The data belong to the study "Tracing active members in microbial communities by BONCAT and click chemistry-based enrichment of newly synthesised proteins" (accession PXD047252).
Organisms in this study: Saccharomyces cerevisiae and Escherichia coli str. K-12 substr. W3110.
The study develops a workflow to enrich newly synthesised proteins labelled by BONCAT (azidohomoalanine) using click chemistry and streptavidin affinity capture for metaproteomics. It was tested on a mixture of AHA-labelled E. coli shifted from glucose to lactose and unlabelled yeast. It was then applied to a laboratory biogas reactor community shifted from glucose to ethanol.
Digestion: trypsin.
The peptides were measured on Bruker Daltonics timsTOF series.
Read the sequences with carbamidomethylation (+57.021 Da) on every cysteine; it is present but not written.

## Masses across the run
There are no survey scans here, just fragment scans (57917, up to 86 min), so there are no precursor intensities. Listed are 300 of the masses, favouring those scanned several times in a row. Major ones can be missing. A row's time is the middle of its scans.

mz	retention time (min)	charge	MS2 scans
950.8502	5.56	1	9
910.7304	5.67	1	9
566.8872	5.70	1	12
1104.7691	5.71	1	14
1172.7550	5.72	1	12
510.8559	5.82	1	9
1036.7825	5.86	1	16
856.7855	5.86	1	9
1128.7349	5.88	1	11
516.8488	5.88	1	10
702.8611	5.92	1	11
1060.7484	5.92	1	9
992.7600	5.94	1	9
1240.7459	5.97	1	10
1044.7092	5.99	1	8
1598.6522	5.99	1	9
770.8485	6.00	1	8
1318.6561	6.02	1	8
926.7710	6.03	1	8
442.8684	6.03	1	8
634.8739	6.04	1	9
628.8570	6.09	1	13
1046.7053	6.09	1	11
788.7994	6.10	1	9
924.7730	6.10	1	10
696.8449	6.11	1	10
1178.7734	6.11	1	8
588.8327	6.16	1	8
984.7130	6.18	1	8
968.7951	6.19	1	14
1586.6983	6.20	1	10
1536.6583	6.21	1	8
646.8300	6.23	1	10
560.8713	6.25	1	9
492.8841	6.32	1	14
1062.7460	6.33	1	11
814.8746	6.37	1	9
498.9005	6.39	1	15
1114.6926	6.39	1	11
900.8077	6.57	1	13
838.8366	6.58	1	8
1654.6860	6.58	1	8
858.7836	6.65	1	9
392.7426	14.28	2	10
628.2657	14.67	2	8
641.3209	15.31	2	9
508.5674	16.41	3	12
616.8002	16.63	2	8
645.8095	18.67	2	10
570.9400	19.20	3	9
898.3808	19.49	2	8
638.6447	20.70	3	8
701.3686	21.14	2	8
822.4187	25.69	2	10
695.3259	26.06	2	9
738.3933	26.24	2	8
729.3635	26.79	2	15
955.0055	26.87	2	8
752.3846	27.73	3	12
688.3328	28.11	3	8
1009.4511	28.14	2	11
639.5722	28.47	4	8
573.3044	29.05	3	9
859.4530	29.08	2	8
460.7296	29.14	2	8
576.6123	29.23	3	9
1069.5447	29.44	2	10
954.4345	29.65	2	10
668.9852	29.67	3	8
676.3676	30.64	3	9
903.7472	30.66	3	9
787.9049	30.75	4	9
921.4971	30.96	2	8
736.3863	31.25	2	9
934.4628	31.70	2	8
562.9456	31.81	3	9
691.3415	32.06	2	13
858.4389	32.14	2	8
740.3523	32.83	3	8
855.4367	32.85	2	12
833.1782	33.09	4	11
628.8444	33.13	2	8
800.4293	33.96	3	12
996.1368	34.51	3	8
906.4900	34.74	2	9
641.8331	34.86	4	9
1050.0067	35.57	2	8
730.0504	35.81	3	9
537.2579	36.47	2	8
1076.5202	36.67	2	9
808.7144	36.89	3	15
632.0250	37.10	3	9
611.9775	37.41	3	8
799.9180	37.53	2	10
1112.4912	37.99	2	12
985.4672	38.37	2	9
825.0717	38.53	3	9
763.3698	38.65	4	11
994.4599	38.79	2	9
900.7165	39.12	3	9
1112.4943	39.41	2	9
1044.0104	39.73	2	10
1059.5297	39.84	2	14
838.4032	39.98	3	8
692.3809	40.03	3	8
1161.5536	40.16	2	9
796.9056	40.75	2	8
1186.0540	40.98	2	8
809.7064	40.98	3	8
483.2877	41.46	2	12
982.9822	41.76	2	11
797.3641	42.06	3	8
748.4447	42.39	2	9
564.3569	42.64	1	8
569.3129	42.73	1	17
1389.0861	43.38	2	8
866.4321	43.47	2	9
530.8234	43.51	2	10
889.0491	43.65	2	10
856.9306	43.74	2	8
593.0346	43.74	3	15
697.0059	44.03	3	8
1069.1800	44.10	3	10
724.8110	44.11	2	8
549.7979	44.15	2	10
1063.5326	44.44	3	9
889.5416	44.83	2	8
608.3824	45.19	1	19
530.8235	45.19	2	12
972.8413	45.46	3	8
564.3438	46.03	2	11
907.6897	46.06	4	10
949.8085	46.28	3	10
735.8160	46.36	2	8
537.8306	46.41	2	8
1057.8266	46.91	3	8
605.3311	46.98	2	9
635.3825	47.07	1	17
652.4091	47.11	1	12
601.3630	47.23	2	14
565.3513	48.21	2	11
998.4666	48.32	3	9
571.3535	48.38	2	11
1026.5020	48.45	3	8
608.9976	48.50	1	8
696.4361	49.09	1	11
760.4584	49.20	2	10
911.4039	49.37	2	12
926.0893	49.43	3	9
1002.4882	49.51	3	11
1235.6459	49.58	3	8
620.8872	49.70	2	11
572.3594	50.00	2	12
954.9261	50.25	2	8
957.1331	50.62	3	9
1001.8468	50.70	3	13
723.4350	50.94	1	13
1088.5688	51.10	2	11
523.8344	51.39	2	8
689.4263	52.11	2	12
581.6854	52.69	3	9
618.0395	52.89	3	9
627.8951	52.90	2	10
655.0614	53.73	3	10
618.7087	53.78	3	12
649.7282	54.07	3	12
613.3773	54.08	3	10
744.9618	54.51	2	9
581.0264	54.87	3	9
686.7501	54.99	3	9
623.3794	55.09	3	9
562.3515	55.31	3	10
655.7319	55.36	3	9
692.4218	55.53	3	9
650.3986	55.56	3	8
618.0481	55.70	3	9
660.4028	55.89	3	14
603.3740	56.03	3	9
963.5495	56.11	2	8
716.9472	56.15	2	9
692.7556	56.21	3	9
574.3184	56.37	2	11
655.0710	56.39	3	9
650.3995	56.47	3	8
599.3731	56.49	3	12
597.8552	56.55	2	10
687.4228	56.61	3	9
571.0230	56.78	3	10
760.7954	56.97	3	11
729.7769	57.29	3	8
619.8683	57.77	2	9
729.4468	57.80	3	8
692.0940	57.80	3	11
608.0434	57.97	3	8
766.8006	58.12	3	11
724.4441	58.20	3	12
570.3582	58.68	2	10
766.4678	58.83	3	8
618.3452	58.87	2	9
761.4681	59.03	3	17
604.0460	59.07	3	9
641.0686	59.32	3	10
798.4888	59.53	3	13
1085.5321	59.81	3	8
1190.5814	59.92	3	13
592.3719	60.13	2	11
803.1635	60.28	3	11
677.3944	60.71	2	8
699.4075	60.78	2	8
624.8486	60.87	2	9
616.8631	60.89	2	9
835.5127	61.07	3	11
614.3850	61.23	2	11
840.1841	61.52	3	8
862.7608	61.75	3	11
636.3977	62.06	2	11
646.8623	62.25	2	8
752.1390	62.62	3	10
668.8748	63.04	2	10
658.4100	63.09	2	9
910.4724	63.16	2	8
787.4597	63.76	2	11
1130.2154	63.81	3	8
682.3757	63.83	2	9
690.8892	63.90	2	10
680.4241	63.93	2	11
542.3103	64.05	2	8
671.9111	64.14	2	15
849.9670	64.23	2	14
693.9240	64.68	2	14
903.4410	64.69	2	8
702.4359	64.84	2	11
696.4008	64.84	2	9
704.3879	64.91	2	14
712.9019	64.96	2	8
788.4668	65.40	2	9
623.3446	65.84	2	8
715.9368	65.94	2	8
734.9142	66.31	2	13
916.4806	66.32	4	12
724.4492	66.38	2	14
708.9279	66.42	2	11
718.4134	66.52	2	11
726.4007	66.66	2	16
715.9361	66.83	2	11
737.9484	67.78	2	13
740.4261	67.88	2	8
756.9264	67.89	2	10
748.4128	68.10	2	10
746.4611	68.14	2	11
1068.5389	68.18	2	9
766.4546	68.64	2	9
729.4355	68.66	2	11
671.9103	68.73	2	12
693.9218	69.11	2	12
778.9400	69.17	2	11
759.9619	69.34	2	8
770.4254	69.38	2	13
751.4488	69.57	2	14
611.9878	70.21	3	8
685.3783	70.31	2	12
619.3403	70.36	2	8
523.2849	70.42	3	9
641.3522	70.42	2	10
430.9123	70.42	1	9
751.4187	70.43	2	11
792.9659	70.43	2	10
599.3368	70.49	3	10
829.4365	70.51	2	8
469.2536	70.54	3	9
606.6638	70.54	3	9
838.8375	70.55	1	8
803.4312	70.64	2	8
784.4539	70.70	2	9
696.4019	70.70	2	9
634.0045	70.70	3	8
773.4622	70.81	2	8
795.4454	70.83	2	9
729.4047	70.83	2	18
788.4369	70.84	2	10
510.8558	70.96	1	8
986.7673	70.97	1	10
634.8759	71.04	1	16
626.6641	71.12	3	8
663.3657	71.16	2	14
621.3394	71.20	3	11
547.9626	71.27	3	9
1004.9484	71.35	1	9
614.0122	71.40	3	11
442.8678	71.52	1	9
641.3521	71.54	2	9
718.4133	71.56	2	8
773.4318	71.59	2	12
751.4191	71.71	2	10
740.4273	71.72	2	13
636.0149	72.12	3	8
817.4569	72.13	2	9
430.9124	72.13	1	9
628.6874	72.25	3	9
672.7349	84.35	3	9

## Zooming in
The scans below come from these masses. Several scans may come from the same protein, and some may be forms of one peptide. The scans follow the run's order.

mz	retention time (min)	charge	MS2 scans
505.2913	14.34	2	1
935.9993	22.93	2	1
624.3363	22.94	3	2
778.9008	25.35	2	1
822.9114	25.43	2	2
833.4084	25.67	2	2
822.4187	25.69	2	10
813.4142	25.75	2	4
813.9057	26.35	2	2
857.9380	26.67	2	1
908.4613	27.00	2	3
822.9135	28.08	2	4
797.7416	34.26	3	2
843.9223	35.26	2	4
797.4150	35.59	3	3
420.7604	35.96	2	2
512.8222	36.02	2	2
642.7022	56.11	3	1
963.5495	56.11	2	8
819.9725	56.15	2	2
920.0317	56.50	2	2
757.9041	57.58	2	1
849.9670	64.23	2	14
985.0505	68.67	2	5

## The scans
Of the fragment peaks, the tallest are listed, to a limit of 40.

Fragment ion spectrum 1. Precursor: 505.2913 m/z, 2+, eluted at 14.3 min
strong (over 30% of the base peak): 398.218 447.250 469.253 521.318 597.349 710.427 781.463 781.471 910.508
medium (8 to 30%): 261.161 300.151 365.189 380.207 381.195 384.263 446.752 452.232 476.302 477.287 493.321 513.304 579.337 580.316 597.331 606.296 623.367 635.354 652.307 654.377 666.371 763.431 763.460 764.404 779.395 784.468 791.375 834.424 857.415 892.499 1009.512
Hits: {"VEALKAHNK": "firm"}
Annotated peaks: b3 300.151, y3-H2O 380.207, y3-NH3 381.195, int. ALKA 384.263, y3 398.218, y8-H2O²⁺ 446.752, y8-NH3²⁺ 447.250, y4-NH3 452.232, y4 469.253, y5-NH3 580.316, y5 597.349, y6 710.427, y7 781.471, y8-H2O 892.499, y8 910.508

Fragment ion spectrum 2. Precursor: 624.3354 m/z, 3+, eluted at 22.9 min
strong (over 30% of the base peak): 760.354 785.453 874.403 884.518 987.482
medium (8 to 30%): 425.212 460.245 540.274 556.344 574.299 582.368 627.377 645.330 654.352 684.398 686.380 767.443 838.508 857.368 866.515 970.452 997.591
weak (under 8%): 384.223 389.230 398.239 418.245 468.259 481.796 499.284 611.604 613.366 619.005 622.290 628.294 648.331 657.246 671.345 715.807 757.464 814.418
Hits: {"VKSGALAGTVLNDANNQAK": "firm"}
Annotated peaks: b9-H2O²⁺ 384.223, y4 460.245, b6 556.344, y5 574.299, b7 627.377, y6-NH3 628.294, y6 645.330, b8 684.398, y7 760.354, b9-H2O 767.443, b9 785.453, y8-NH3 857.368, b10-H2O 866.515, y8 874.403, b10 884.518, y9-NH3 970.452, y9 987.482, b11 997.591

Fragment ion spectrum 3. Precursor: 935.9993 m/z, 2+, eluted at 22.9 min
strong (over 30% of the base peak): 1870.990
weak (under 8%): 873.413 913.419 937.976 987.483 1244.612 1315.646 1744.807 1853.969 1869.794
Hits: {"VKSGALAGTVLNDANNQAK": "tentative"}
Annotated peaks: y9 987.483, y12 1244.612, y13 1315.646, p 1870.990

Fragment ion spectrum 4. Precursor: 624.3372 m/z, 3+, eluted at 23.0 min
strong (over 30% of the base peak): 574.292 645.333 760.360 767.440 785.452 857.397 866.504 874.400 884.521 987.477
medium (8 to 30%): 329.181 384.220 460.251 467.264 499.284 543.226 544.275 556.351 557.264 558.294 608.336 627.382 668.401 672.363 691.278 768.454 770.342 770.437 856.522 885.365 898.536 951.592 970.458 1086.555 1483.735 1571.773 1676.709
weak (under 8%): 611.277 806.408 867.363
The same precursor as scan 2 and at about the same time. The peaks in common include that scan's b9, b10, y4, y5, y6, y7, y8 and y9.
Hits: {"VKSGALAGTVLNDANNQAK": "firm"}
Annotated peaks: y3-NH3 329.181, b9-H2O²⁺ 384.220, y4 460.251, b6 556.351, y5-NH3 557.264, y5 574.292, b7 627.382, y6 645.333, y7 760.360, b9-H2O 767.440, b9 785.452, a10 856.522, b10-H2O 866.504, y8 874.400, b10 884.521, y9-NH3 970.458, y9 987.477, y10 1086.555

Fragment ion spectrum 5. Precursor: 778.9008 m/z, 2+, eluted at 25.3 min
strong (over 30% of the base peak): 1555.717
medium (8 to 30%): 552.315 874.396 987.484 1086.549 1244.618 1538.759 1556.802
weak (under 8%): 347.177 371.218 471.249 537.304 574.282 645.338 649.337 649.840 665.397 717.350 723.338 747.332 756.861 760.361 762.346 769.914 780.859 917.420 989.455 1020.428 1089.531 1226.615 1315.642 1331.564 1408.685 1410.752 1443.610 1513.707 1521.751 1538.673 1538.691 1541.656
Against scan 2, the neutral mass is about 314.20 Da lighter. The peaks in common include that scan's y6, y7, y8 and y9. Shifted by that mass: that scan's b9 to 471.249 (b6 here).
Hits: {"GALAGTVLNDANNQAK": "good"}
Annotated peaks: b6 471.249, b7-H2O 552.315, y6 645.338, y13-H2O²⁺ 649.337, y13-H2O²⁺ iso1 649.840, b8-H2O 665.397, y7 760.361, p-H2O²⁺ 769.914, y8 874.396, y9 987.484, y10 1086.549, y12-H2O 1226.615, y12 1244.618, y13 1315.642, y14-H2O 1410.752, p 1556.802

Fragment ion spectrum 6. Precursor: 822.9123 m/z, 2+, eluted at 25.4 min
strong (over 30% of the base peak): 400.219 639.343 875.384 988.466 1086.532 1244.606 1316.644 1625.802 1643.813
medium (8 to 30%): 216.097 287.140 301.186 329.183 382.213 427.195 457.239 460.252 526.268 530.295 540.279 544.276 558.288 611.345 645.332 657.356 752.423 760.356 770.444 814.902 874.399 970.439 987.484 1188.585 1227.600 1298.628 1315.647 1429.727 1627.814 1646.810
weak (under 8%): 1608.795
Relative to scan 2, the neutral mass is about 226.17 Da lighter. Recurring here: that scan's y4, y6 and y7.
Hits: {"SGALAGTVLN[Deamidated]DANNQAK": "firm"}
Annotated peaks: b3 216.097, a4 301.186, b4 329.183, b5-H2O 382.213, b5 400.219, b6 457.239, y4 460.252, a7 530.295, b7-H2O 540.279, y10²⁺ 544.276, b7 558.288, b8-H2O 639.343, y6 645.332, b8 657.356, b9-H2O 752.423, y7 760.356, b9 770.444, y8 875.384, y9 988.466, y11 1188.585, y12-H2O 1227.600, y13-H2O 1298.628, y13 1316.644, y14 1429.727

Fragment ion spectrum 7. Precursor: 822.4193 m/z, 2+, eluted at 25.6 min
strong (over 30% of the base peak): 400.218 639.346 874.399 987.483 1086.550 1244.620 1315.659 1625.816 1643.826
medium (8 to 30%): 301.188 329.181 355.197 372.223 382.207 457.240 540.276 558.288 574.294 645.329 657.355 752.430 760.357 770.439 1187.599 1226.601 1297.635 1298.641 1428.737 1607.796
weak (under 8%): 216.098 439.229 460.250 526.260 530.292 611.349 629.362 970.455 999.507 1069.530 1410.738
Against scan 6, the neutral mass is about 0.99 Da lighter. The peaks in common include that scan's b5, b6, b7, b8, b9, y4, y6 and y7. Shifted by that mass: scan 6's y8 to 874.399, y9 to 987.483, y11 to 1187.599, y13 to 1315.659, y14 to 1428.737.
Hits: {"SGALAGTVLNDANNQAK": "firm"}
Annotated peaks: b3 216.098, a4 301.188, b4 329.181, a5 372.223, b5-H2O 382.207, b5 400.218, b6-H2O 439.229, b6 457.240, y4 460.250, a7 530.292, b7-H2O 540.276, b7 558.288, y5 574.294, a8 629.362, b8-H2O 639.346, y6 645.329, b8 657.355, b9-H2O 752.430, y7 760.357, b9 770.439, y8 874.399, y9-NH3 970.455, y9 987.483, b11 999.507, y10-NH3 1069.530, y10 1086.550, y11 1187.599, y12-H2O 1226.601, y12 1244.620, y13-H2O 1297.635, b14 1298.641, y13 1315.659, y14-H2O 1410.738, y14 1428.737, p 1643.826

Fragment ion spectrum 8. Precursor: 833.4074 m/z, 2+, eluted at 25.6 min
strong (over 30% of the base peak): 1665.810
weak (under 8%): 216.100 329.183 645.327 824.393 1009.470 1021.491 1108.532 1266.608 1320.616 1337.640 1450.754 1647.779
Hits: {"SGALAGTVLNDANNQAK plus a sodium ion in place of a proton (+21.982 Da), site not determined": "tentative"}
Annotated peaks: b3 216.100, b4 329.183, y6 645.327, p-H2O²⁺ 824.393, y9 1009.470, b11 1021.491, y10 1108.532, y12 1266.608, b14 1320.616, y13 1337.640, p 1665.810

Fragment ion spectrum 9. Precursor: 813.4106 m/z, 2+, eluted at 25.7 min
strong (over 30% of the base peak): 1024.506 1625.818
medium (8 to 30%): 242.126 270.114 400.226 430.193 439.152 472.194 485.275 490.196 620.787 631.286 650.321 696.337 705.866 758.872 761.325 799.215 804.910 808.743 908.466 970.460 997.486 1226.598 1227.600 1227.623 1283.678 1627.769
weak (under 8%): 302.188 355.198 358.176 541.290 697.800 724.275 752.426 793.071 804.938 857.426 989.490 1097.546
Hits: no reliable match

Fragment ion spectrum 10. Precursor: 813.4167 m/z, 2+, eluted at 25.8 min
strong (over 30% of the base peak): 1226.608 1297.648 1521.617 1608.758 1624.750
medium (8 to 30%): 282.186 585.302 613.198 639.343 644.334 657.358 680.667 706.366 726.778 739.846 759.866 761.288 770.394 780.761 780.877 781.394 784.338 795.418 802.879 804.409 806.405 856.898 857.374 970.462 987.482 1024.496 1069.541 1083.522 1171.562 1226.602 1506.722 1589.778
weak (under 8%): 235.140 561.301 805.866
Hits: {"SGALAGT[Dehydrated]VLNDANNQAK": "tentative"}
Annotated peaks: y11²⁺ 585.302, b8 639.343, p-H2O²⁺ 804.409, y8-NH3 857.374, y9-NH3 970.462, y9 987.482, y12 1226.608, y13 1297.648

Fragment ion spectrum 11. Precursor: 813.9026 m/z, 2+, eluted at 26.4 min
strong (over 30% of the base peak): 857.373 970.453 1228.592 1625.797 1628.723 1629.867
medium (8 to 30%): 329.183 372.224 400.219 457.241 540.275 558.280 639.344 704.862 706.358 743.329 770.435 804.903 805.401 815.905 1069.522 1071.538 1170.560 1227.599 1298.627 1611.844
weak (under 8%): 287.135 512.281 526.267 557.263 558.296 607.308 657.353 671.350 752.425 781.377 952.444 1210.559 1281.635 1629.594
Hits: {"SGALAGTVLNDAN[Ammonia-loss]NQAK": "speculative", "SGALAGTVLNDANN[Ammonia-loss]QAK": "speculative", "SGALAGTVLNDANNQ[Ammonia-loss]AK": "speculative"}
Too few site-determining ions to place the modification firmly.
Annotated peaks (top candidate): b4 329.183, a5 372.224, b5 400.219, b6 457.241, y10-H2O²⁺ 526.267, b7-H2O 540.275, y5 557.263, b7 558.296, b8-H2O 639.344, b8 657.353, y14²⁺ 706.358, y7 743.329, b9-H2O 752.425, b9 770.435, p-H2O²⁺ 804.903, p-NH3²⁺ 805.401, y8 857.373, y9-H2O 952.444, y9 970.453, y10 1069.522, y11 1170.560, y12-NH3 1210.559, y12 1227.599, y13 1298.627

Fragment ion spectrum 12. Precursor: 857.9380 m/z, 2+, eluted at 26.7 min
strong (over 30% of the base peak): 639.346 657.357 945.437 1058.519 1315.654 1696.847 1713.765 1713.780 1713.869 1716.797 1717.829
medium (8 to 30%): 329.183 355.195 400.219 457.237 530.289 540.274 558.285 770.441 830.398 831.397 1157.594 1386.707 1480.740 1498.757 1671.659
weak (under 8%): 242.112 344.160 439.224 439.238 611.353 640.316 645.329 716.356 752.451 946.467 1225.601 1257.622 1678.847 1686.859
Compared with scan 7, the neutral mass is about 71.04 Da heavier. The peaks in common include that scan's b4, b5, b6, b7, b8 and b9. Shifted by that mass: scan 7's y5 to 645.329 (y6 here), y6 to 716.356 (y7 here), y7 to 831.397 (y8 here), y8 to 945.437 (y9 here), y9 to 1058.519 (y10 here).
Hits: {"SGALAGTVLNDANNQAKA": "firm"}
Annotated peaks: b4 329.183, b5 400.219, b6-H2O 439.224, b6 457.237, a7 530.289, b7-H2O 540.274, b7 558.285, b8-H2O 639.346, y6 645.329, b8 657.357, y7 716.356, b9 770.441, y8 831.397, y9 945.437, y10 1058.519, y11 1157.594, y13 1315.654, y14 1386.707

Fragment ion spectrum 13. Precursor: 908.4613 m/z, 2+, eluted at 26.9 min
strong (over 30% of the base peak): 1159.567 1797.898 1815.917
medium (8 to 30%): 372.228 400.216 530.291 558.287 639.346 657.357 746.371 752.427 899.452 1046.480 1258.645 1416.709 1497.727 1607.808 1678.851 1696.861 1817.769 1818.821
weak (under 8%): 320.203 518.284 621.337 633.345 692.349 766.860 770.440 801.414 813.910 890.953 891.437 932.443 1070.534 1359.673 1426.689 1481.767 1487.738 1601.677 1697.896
Against scan 12, this peptide measures about 101.05 Da heavier. The peaks in common include scan 12's b5, b7, b8 and b9. Moved by the same mass: that scan's y6 to 746.371 (y7 here), y8 to 932.443 (y9 here), y9 to 1046.480 (y10 here), y10 to 1159.567 (y11 here), y11 to 1258.645 (y12 here).
Hits: {"SGALAGTVLNDANNQAKAT": "firm"}
Annotated peaks: y4-H2O 372.228, b5 400.216, y5 518.284, a7 530.291, b7 558.287, b8-H2O 639.346, b8 657.357, y7 746.371, b9-H2O 752.427, b9 770.440, p-H2O²⁺ 899.452, y9 932.443, y10 1046.480, b12 1070.534, y11 1159.567, y12 1258.645, y13 1359.673, y14 1416.709, b15 1426.689, y15 1487.738, b16 1497.727, b17-H2O 1607.808, b18-H2O 1678.851, b18 1696.861, p 1815.917

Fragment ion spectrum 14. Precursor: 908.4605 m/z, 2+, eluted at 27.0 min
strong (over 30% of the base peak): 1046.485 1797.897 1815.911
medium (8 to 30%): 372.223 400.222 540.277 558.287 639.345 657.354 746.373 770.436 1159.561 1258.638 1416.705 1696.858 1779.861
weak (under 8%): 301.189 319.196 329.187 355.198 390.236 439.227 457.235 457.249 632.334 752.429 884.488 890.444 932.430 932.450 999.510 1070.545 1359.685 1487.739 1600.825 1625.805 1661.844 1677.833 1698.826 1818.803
Same precursor as scan 13 and at about the same time. Shared peaks include scan 13's y7, y9, y10, y11, y12, y13, y14 and y15.
Hits: {"SGALAGTVLNDANNQAKAT": "firm"}
Annotated peaks: y3-H2O 301.189, y3 319.196, b4 329.187, y4-H2O 372.223, y4 390.236, b5 400.222, b6-H2O 439.227, b6 457.235, b7-H2O 540.277, b7 558.287, y6 632.334, b8-H2O 639.345, b8 657.354, y7 746.373, b9-H2O 752.429, b9 770.436, b10 884.488, y9 932.450, b11 999.510, y10 1046.485, b12 1070.545, y11 1159.561, y12 1258.638, y13 1359.685, y14 1416.705, y15 1487.739, y16 1600.825, b17 1625.805, b18 1696.858, p 1815.911

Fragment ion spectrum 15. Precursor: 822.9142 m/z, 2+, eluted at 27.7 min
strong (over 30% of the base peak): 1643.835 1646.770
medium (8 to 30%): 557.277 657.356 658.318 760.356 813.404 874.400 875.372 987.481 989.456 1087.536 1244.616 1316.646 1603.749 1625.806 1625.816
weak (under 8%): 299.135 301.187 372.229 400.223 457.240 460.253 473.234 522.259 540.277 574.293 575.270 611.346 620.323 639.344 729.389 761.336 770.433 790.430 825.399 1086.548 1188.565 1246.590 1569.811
Hits: {"SGALAGTVLNDANNQAK selected as M+1": "good"}
Annotated peaks: b5 400.223, b6 457.240, y4 460.253, b7-H2O 540.277, y5-NH3 557.277, y5 574.293, b8-H2O 639.344, b8 657.356, y7 760.356, b9 770.433, p-H2O²⁺ 813.404, y8 874.400, y9 987.481, y10 1086.548, y12 1244.616, p 1643.835

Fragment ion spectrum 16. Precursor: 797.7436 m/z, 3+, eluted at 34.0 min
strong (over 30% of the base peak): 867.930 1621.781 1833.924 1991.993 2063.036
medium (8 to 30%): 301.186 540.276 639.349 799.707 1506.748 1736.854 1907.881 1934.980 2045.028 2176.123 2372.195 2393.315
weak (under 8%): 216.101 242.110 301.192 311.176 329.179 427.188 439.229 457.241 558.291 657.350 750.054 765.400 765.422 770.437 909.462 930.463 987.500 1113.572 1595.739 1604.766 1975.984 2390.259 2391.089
Against scan 6, this peptide measures about 746.40 Da heavier. Recurring here: scan 6's b3, b4, b6, b7, b8 and b9. Shifted by that mass: that scan's y7 to 1506.748 (y14 here), y8 to 1621.781 (y15 here), y11 to 1934.980 (y18 here), y13 to 2063.036 (y20 here), y14 to 2176.123 (y21 here).
Hits: {"SGALAGTVLN[Deamidated]DANNQAKATFDLAK": "fair", "SGALAGTVLNDAN[Deamidated]NQAKATFDLAK": "speculative", "SGALAGTVLNDANN[Deamidated]QAKATFDLAK": "speculative"}
Too few site-determining ions to place the modification firmly.
Annotated peaks (top candidate): b3 216.101, a4 301.186, b4-H2O 311.176, b4 329.179, b6-H2O 439.229, b6 457.241, b7-H2O 540.276, b7 558.291, b8-H2O 639.349, b8 657.350, y7 765.422, b9 770.437, y16²⁺ 867.930, y19-H2O²⁺ 987.500, y14 1506.748, y15-NH3 1604.766, y15 1621.781, y17 1833.924, y18 1934.980, y19 1991.993, y20-H2O 2045.028, y20 2063.036, y21 2176.123

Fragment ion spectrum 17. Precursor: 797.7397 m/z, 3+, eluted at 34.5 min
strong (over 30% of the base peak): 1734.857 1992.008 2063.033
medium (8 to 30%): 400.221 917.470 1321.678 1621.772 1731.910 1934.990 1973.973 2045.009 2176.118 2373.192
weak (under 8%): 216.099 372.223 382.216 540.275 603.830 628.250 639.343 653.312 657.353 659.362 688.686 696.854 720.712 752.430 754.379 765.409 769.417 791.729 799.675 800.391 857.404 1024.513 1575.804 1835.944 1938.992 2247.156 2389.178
Relative to scan 6, the neutral mass is about 746.39 Da heavier. Recurring here: scan 6's b3, b5 and b8. Shifted by that mass, divided by the ion's charge: scan 6's y8 to 1621.772 (y15 here), y9 to 1734.857 (y16 here), y10²⁺ to 917.470 (y17²⁺ here), y11 to 1934.990 (y18 here), y13 to 2063.033 (y20 here).
Hits: {"SGALAGTVLNDAN[Deamidated]NQAKATFDLAK": "good", "SGALAGTVLNDANN[Deamidated]QAKATFDLAK": "speculative"}
Too few site-determining ions to place the modification firmly.
Annotated peaks (top candidate): b3 216.099, a5 372.223, b5 400.221, b7-H2O 540.275, y11²⁺ 603.830, b8-H2O 639.343, b8 657.353, y13²⁺ 696.854, b9-H2O 752.430, y14²⁺ 754.379, y7 765.409, p-H2O³⁺ 791.729, y17²⁺ 917.470, y12 1321.678, y15 1621.772, y16 1734.857, y18 1934.990, y19-H2O 1973.973, y19 1992.008, y20-H2O 2045.009, y20 2063.033, y21 2176.118, y22 2247.156

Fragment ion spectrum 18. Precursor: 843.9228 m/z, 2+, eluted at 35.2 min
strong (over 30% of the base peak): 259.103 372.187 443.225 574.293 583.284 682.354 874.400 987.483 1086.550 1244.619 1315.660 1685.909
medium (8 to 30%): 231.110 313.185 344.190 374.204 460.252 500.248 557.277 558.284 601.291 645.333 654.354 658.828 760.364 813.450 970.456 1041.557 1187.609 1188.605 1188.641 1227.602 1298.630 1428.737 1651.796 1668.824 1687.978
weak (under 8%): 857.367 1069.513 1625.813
Against scan 7, this peptide measures about 43.01 Da heavier. Recurring here: that scan's y7, y8, y9, y10, y11, y12, y13 and y14. Moved by the same mass: scan 7's b3 to 259.103, b4 to 372.187, b5 to 443.225, b6 to 500.248, b7 to 601.291.
Hits: {"[Carbamyl]-SGALAGTVLNDANNQAK": "good"}
Annotated peaks: a3 231.110, b3 259.103, int. GALA 313.185, a4 344.190, b4 372.187, b5 443.225, y4 460.252, b6 500.248, y5-NH3 557.277, y5-NH3 iso1 558.284, y5 574.293, b7-H2O 583.284, b7 601.291, y6 645.333, b8-H2O 682.354, y7 760.364, b9 813.450, y8-NH3 857.367, y8 874.400, y9-NH3 970.456, y9 987.483, y10-NH3 1069.513, y10 1086.550, y11 1187.609, y11 iso1 1188.605, b13 1227.602, y12 1244.619, y13-NH3 1298.630, y13 1315.660, y14 1428.737

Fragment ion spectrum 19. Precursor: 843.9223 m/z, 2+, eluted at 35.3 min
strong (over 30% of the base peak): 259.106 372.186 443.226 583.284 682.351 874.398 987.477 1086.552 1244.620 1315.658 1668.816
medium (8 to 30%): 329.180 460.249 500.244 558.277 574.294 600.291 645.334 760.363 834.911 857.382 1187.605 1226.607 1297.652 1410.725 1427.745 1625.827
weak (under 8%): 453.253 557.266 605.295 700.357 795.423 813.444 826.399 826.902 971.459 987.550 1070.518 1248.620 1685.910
The same precursor as scan 18 and at about the same time. Recurring here: that scan's y6, y7, y8, y9, y10, y11, y12 and y13.
Hits: {"[Carbamyl]-SGALAGTVLNDANNQAK": "good"}
Annotated peaks: b3 259.106, y3-NH3 329.180, b4 372.186, b5 443.226, y4 460.249, b6 500.244, y5-NH3 557.266, y5 574.294, b7-H2O 583.284, y6 645.334, b8-H2O 682.351, b8 700.357, y7 760.363, b9-H2O 795.423, b9 813.444, p-H2O²⁺ 834.911, y8-NH3 857.382, y8 874.398, y9 987.477, y10 1086.552, y11 1187.605, y12-H2O 1226.607, y12 1244.620, y13-H2O 1297.652, y13 1315.658, y14-H2O 1410.725

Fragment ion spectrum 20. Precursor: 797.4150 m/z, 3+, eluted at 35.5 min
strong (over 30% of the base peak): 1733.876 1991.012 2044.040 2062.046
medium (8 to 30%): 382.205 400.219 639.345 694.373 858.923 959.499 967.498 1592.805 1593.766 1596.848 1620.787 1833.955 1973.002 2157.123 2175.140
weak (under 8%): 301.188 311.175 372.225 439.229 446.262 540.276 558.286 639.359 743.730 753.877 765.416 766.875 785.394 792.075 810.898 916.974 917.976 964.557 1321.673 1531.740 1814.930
Relative to scan 17, the neutral mass is about 0.97 Da lighter. Recurring here: that scan's b5 and y7. Shifted by that mass, divided by the ion's charge: scan 17's y14²⁺ to 753.877, y15 to 1620.787, y16 to 1733.876, y17²⁺ to 916.974, y19 to 1991.012.
Hits: {"SGALAGTVLNDANNQAKATFDLAK": "firm"}
Annotated peaks: int. KAT 301.188, a5 372.225, b5-H2O 382.205, b5 400.219, b6-H2O 439.229, y4 446.262, b7-H2O 540.276, b7 558.286, b8-H2O 639.345, y6 694.373, y14²⁺ 753.877, y7 765.416, y15²⁺ 810.898, y16-NH3²⁺ 858.923, y17²⁺ 916.974, y18²⁺ 967.498, y15 1620.787, y16 1733.876, y17-H2O 1814.930, y19-H2O 1973.002, y19 1991.012, y20-H2O 2044.040, y20 2062.046, y21-H2O 2157.123, y21 2175.140

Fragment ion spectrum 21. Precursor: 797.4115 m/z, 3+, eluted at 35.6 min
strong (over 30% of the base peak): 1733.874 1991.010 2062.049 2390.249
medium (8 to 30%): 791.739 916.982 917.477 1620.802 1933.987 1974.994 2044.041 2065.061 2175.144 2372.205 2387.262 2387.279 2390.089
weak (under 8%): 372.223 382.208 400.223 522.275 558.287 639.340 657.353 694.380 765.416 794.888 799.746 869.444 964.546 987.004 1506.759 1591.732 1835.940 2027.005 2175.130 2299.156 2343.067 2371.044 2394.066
The same precursor as scan 20 and at about the same time. Recurring here: scan 20's y6, y7, y15, y16, y17²⁺, y19, y20 and y21.
Hits: {"SGALAGTVLNDANNQAKATFDLAK": "good"}
Annotated peaks: a5 372.223, b5-H2O 382.208, b5 400.223, b7 558.287, b8-H2O 639.340, b8 657.353, y6 694.380, y7 765.416, p-NH3³⁺ 791.739, y17²⁺ 916.982, y17²⁺ iso1 917.477, y9 964.546, y19-H2O²⁺ 987.004, y14 1506.759, y15 1620.802, y16 1733.874, y18 1933.987, y19 1991.010, y20-H2O 2044.041, y20 2062.049, y21 2175.144

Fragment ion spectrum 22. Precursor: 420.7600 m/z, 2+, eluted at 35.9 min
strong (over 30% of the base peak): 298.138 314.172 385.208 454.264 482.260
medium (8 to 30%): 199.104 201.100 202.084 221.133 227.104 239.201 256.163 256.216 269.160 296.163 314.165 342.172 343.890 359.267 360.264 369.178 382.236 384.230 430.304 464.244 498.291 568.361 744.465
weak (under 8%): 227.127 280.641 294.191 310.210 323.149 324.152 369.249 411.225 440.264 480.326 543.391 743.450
Hits: {"PEALALVK": "good"}
Annotated peaks: a2 199.104, b2 227.104, int. EAL-H2O 296.163, b3 298.138, int. EAL 314.172, y3 359.267, int. ALAL 369.249, int. EALA 385.208, b4 411.225, y4 430.304, b5 482.260, y5 543.391

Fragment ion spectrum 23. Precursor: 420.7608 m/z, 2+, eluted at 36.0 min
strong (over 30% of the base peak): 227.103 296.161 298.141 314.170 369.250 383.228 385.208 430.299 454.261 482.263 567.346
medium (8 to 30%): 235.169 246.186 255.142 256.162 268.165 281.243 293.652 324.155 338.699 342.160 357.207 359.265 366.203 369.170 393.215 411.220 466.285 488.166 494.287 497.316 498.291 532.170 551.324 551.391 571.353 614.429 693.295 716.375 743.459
The same precursor as scan 22 and at about the same time. Shared peaks include that scan's b2, b3, b4, b5, y3 and y4.
Hits: {"PEALALVK": "good"}
Annotated peaks: b2 227.103, int. EAL-H2O 296.161, b3 298.141, int. EAL 314.170, y3 359.265, int. ALAL 369.250, a4 383.228, int. EALA 385.208, b4-H2O 393.215, b4 411.220, y4 430.299, b5 482.263, y6 614.429, y7 743.459

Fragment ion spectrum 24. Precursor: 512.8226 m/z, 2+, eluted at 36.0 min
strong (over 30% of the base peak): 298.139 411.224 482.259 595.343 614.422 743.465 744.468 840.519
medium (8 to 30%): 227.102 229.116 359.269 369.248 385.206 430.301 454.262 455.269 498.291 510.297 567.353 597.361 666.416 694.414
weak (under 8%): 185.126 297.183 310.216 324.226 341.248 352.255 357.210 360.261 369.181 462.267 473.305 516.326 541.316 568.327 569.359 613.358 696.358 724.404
Compared with scan 23, the neutral mass is about 184.12 Da heavier. Recurring here: that scan's y3, y4, y6 and y7. Shifted by that mass: scan 23's b2 to 411.224 (b4 here), b3 to 482.259 (b5 here), b4 to 595.343 (b6 here).
Hits: {"ALPEALALVK": "firm"}
Annotated peaks: b2 185.126, int. PE 227.102, int. PEA 298.139, y3 359.269, int. ALAL 369.248, int. EALA 385.206, b4 411.224, y4 430.301, a5 454.262, b5 482.259, a6 567.353, b6 595.343, y6 614.422, y7 743.465, y8 840.519

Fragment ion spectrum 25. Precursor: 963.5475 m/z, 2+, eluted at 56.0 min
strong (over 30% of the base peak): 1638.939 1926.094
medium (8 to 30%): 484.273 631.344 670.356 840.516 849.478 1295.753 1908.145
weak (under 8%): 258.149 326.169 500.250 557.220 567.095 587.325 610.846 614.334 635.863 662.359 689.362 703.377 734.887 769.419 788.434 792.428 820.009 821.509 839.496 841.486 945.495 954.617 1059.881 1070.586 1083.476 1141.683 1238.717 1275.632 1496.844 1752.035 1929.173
Hits: {"SSIPVFGVDALPEALALVK": "good"}
Annotated peaks: b5 484.273, b6 631.344, b7-H2O 670.356, b8-H2O 769.419, y8 840.516, y12 1238.717, y13 1295.753, y16 1638.939, y17 1752.035, p 1926.094

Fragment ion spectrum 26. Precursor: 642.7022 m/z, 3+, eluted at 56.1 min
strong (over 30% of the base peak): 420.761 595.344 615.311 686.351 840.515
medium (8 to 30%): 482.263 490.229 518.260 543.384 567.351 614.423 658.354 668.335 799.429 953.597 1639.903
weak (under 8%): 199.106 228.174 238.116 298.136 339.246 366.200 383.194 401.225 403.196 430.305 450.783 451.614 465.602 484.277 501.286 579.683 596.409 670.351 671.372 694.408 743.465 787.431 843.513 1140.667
Against scan 24, the neutral mass is about 901.45 Da heavier. Shared peaks include scan 24's y4, y6, y7 and y8.
Hits: {"SSIPVFGVDALPEALALVK": "good"}
Annotated peaks: int. PEA 298.136, y8²⁺ 420.761, y4 430.305, b5 484.277, y5 543.384, int. PEALAL 595.344, y6 614.423, int. PVFGVD 615.311, b7-H2O 670.351, y7 743.465, b8 787.431, y8 840.515, y9 953.597

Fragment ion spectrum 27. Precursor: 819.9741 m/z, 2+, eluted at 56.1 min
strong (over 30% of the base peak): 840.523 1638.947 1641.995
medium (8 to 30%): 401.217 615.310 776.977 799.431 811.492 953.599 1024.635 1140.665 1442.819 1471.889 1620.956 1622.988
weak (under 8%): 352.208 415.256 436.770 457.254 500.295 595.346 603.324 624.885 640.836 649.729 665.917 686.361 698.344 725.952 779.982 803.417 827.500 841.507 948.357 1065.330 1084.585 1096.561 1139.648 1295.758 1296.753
Against scan 24, the neutral mass is about 614.30 Da heavier. The peaks in common include that scan's y8. Shifted by that mass: scan 24's b2 to 799.431 (b8 here), b5 to 1096.561 (b11 here).
Hits: {"PVFGVDALPEALALVK": "firm"}
Annotated peaks: b4 401.217, int. PEALAL 595.346, b6 615.310, b8 799.431, y8 840.523, y9 953.599, y10 1024.635, b11 1096.561, y13 1295.758, y13 iso1 1296.753, y14 1442.819, p 1638.947

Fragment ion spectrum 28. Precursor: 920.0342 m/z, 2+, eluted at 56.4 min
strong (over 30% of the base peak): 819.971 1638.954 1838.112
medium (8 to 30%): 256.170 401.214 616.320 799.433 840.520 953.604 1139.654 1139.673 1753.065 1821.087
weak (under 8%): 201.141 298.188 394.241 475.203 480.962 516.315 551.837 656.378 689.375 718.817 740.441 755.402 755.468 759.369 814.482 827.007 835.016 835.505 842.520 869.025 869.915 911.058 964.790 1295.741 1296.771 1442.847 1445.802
Compared with scan 25, the neutral mass is about 87.03 Da lighter. The peaks in common include that scan's y8, y13 and y16.
Hits: {"SIPVFGVDALPEALALVK": "good"}
Annotated peaks: y16²⁺ 819.971, y8 840.520, y9 953.604, y11 1139.673, y13 1295.741, y14 1442.847, y16 1638.954

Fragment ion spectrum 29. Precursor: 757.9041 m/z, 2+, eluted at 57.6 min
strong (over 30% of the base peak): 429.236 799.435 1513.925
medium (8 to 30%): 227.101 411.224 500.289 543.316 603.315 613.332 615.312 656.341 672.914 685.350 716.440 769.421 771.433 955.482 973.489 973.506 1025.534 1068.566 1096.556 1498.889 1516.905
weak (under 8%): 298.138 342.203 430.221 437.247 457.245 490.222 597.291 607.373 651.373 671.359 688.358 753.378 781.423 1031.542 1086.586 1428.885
Hits: {"SSIPVFGVDALPEAL": "good"}
Annotated peaks: int. PEA 298.138, y4-H2O 411.224, y4 429.236, int. PVFGV 500.289, b6-H2O 613.332, int. PVFGVD 615.312, b8-H2O 769.421, b10-H2O 955.482, b10 973.506, y10 1031.542, b11-H2O 1068.566, b11 1086.586

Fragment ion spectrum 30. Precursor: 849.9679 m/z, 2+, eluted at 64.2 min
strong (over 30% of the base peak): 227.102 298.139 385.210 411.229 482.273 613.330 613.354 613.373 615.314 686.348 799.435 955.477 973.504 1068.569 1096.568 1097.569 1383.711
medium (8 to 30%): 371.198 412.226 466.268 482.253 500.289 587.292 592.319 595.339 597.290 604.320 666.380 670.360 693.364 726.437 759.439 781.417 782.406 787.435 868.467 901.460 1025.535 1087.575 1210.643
Relative to scan 26, the neutral mass is about 227.16 Da lighter. Recurring here: that scan's b8. Moved by the same mass: scan 26's y8 to 613.354 (y6 here), y9 to 726.437 (y7 here).
Hits: {"SSIPVFGVDALPEALAL": "good"}
Annotated peaks: int. PEA 298.139, b4 385.210, b5-H2O 466.268, int. PVFGV 500.289, y6-H2O 595.339, b6-H2O 613.330, y6 613.354, int. PVFGVD 615.314, b7-H2O 670.360, y7 726.437, a8 759.439, b8 787.435, b10-H2O 955.477, b10 973.504, b11-H2O 1068.569, b14 1383.711

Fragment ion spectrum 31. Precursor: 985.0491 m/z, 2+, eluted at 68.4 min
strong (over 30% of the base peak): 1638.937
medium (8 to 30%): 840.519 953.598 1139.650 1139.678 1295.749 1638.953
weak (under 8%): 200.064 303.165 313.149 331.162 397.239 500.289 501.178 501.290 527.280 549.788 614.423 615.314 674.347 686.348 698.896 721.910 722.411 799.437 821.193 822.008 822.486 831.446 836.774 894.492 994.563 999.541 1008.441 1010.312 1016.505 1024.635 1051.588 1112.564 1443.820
Hits: {"[Carbamyl]-SSIPVFGVDALPEALALVK": "tentative"}
Annotated peaks: b2-H2O 200.064, a3 303.165, b3-H2O 313.149, b3 331.162, int. PVFGV 500.289, b5 527.280, y6 614.423, int. PVFGVD 615.314, b6 674.347, y14²⁺ 721.910, y8 840.519, y9 953.598, b10 1016.505, y10 1024.635, y11 1139.678, y13 1295.749, y16 1638.953

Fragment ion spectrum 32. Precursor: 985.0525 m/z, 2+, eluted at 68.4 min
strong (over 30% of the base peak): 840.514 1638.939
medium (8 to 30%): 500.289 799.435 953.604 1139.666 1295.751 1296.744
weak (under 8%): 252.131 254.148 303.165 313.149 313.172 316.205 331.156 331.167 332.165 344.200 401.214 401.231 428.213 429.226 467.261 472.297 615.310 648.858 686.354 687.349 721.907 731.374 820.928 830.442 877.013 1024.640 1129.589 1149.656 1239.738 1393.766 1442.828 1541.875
Against scan 26, this peptide measures about 43.01 Da heavier. Shared peaks include that scan's y8 and y9. Moved by the same mass: that scan's b8 to 830.442.
Hits: {"[Carbamyl]-SSIPVFGVDALPEALALVK": "good"}
Annotated peaks: a3 303.165, b3-H2O 313.149, b3 331.156, b4 428.213, int. PVFGV 500.289, int. PVFGVD 615.310, y14²⁺ 721.907, b7 731.374, b8 830.442, y8 840.514, y9 953.604, y10 1024.640, b11 1129.589, y11 1139.666, y13 1295.751, y14 1442.828, y15 1541.875, y16 1638.939

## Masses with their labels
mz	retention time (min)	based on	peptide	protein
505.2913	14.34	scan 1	VEALKAHNK	mglB
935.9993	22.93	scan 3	VKSGALAGTVLNDANNQAK (uncertain)	mglB, if the peptide is right
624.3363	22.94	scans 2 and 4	VKSGALAGTVLNDANNQAK	mglB
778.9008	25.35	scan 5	GALAGTVLNDANNQAK	mglB
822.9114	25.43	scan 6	SGALAGTVLN[Deamidated]DANNQAK	mglB
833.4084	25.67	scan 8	SGALAGTVLNDANNQAK with a sodium ion in place of a proton (+21.982 Da); the site is not settled (only a guess)	mglB, if the peptide is right
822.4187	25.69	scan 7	SGALAGTVLNDANNQAK	mglB
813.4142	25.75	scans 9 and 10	SGALAGT[Dehydrated]VLNDANNQAK (only a guess)	mglB, if the peptide is right
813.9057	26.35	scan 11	SGALAGTVLNDAN[Ammonia-loss]NQAK (only a guess)	mglB, if the peptide is right
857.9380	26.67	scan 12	SGALAGTVLNDANNQAKA	mglB
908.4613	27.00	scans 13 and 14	SGALAGTVLNDANNQAKAT	mglB
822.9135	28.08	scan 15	SGALAGTVLNDANNQAK selected as M+1	mglB
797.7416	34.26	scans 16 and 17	SGALAGTVLNDAN[Deamidated]NQAKATFDLAK (site uncertain)	mglB
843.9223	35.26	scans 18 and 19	[Carbamyl]-SGALAGTVLNDANNQAK	mglB
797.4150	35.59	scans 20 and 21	SGALAGTVLNDANNQAKATFDLAK	mglB
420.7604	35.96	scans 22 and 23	PEALALVK	mglB
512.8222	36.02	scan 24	ALPEALALVK	mglB
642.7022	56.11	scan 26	SSIPVFGVDALPEALALVK	mglB
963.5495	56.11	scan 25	SSIPVFGVDALPEALALVK	mglB
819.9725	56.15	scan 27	PVFGVDALPEALALVK	mglB
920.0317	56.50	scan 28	SIPVFGVDALPEALALVK	mglB
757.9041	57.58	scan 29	SSIPVFGVDALPEAL	mglB
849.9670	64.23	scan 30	SSIPVFGVDALPEALAL	mglB
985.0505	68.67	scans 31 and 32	[Carbamyl]-SSIPVFGVDALPEALALVK	mglB

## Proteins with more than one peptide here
- Scans 1, 2, 4, 5, 6, 7, 12, 13, 14, 15, 16, 17, 18, 19, 20, 21, 22, 23, 24, 25, 26, 27, 28, 29, 30 and 32: 14 peptides of D-galactose/methyl-galactoside binding periplasmic protein MglB (mglB, P0AEE5). These scans cover residues 242-293 of its 332 residues. Scans 3, 8, 10, 11 and 31 may belong here too.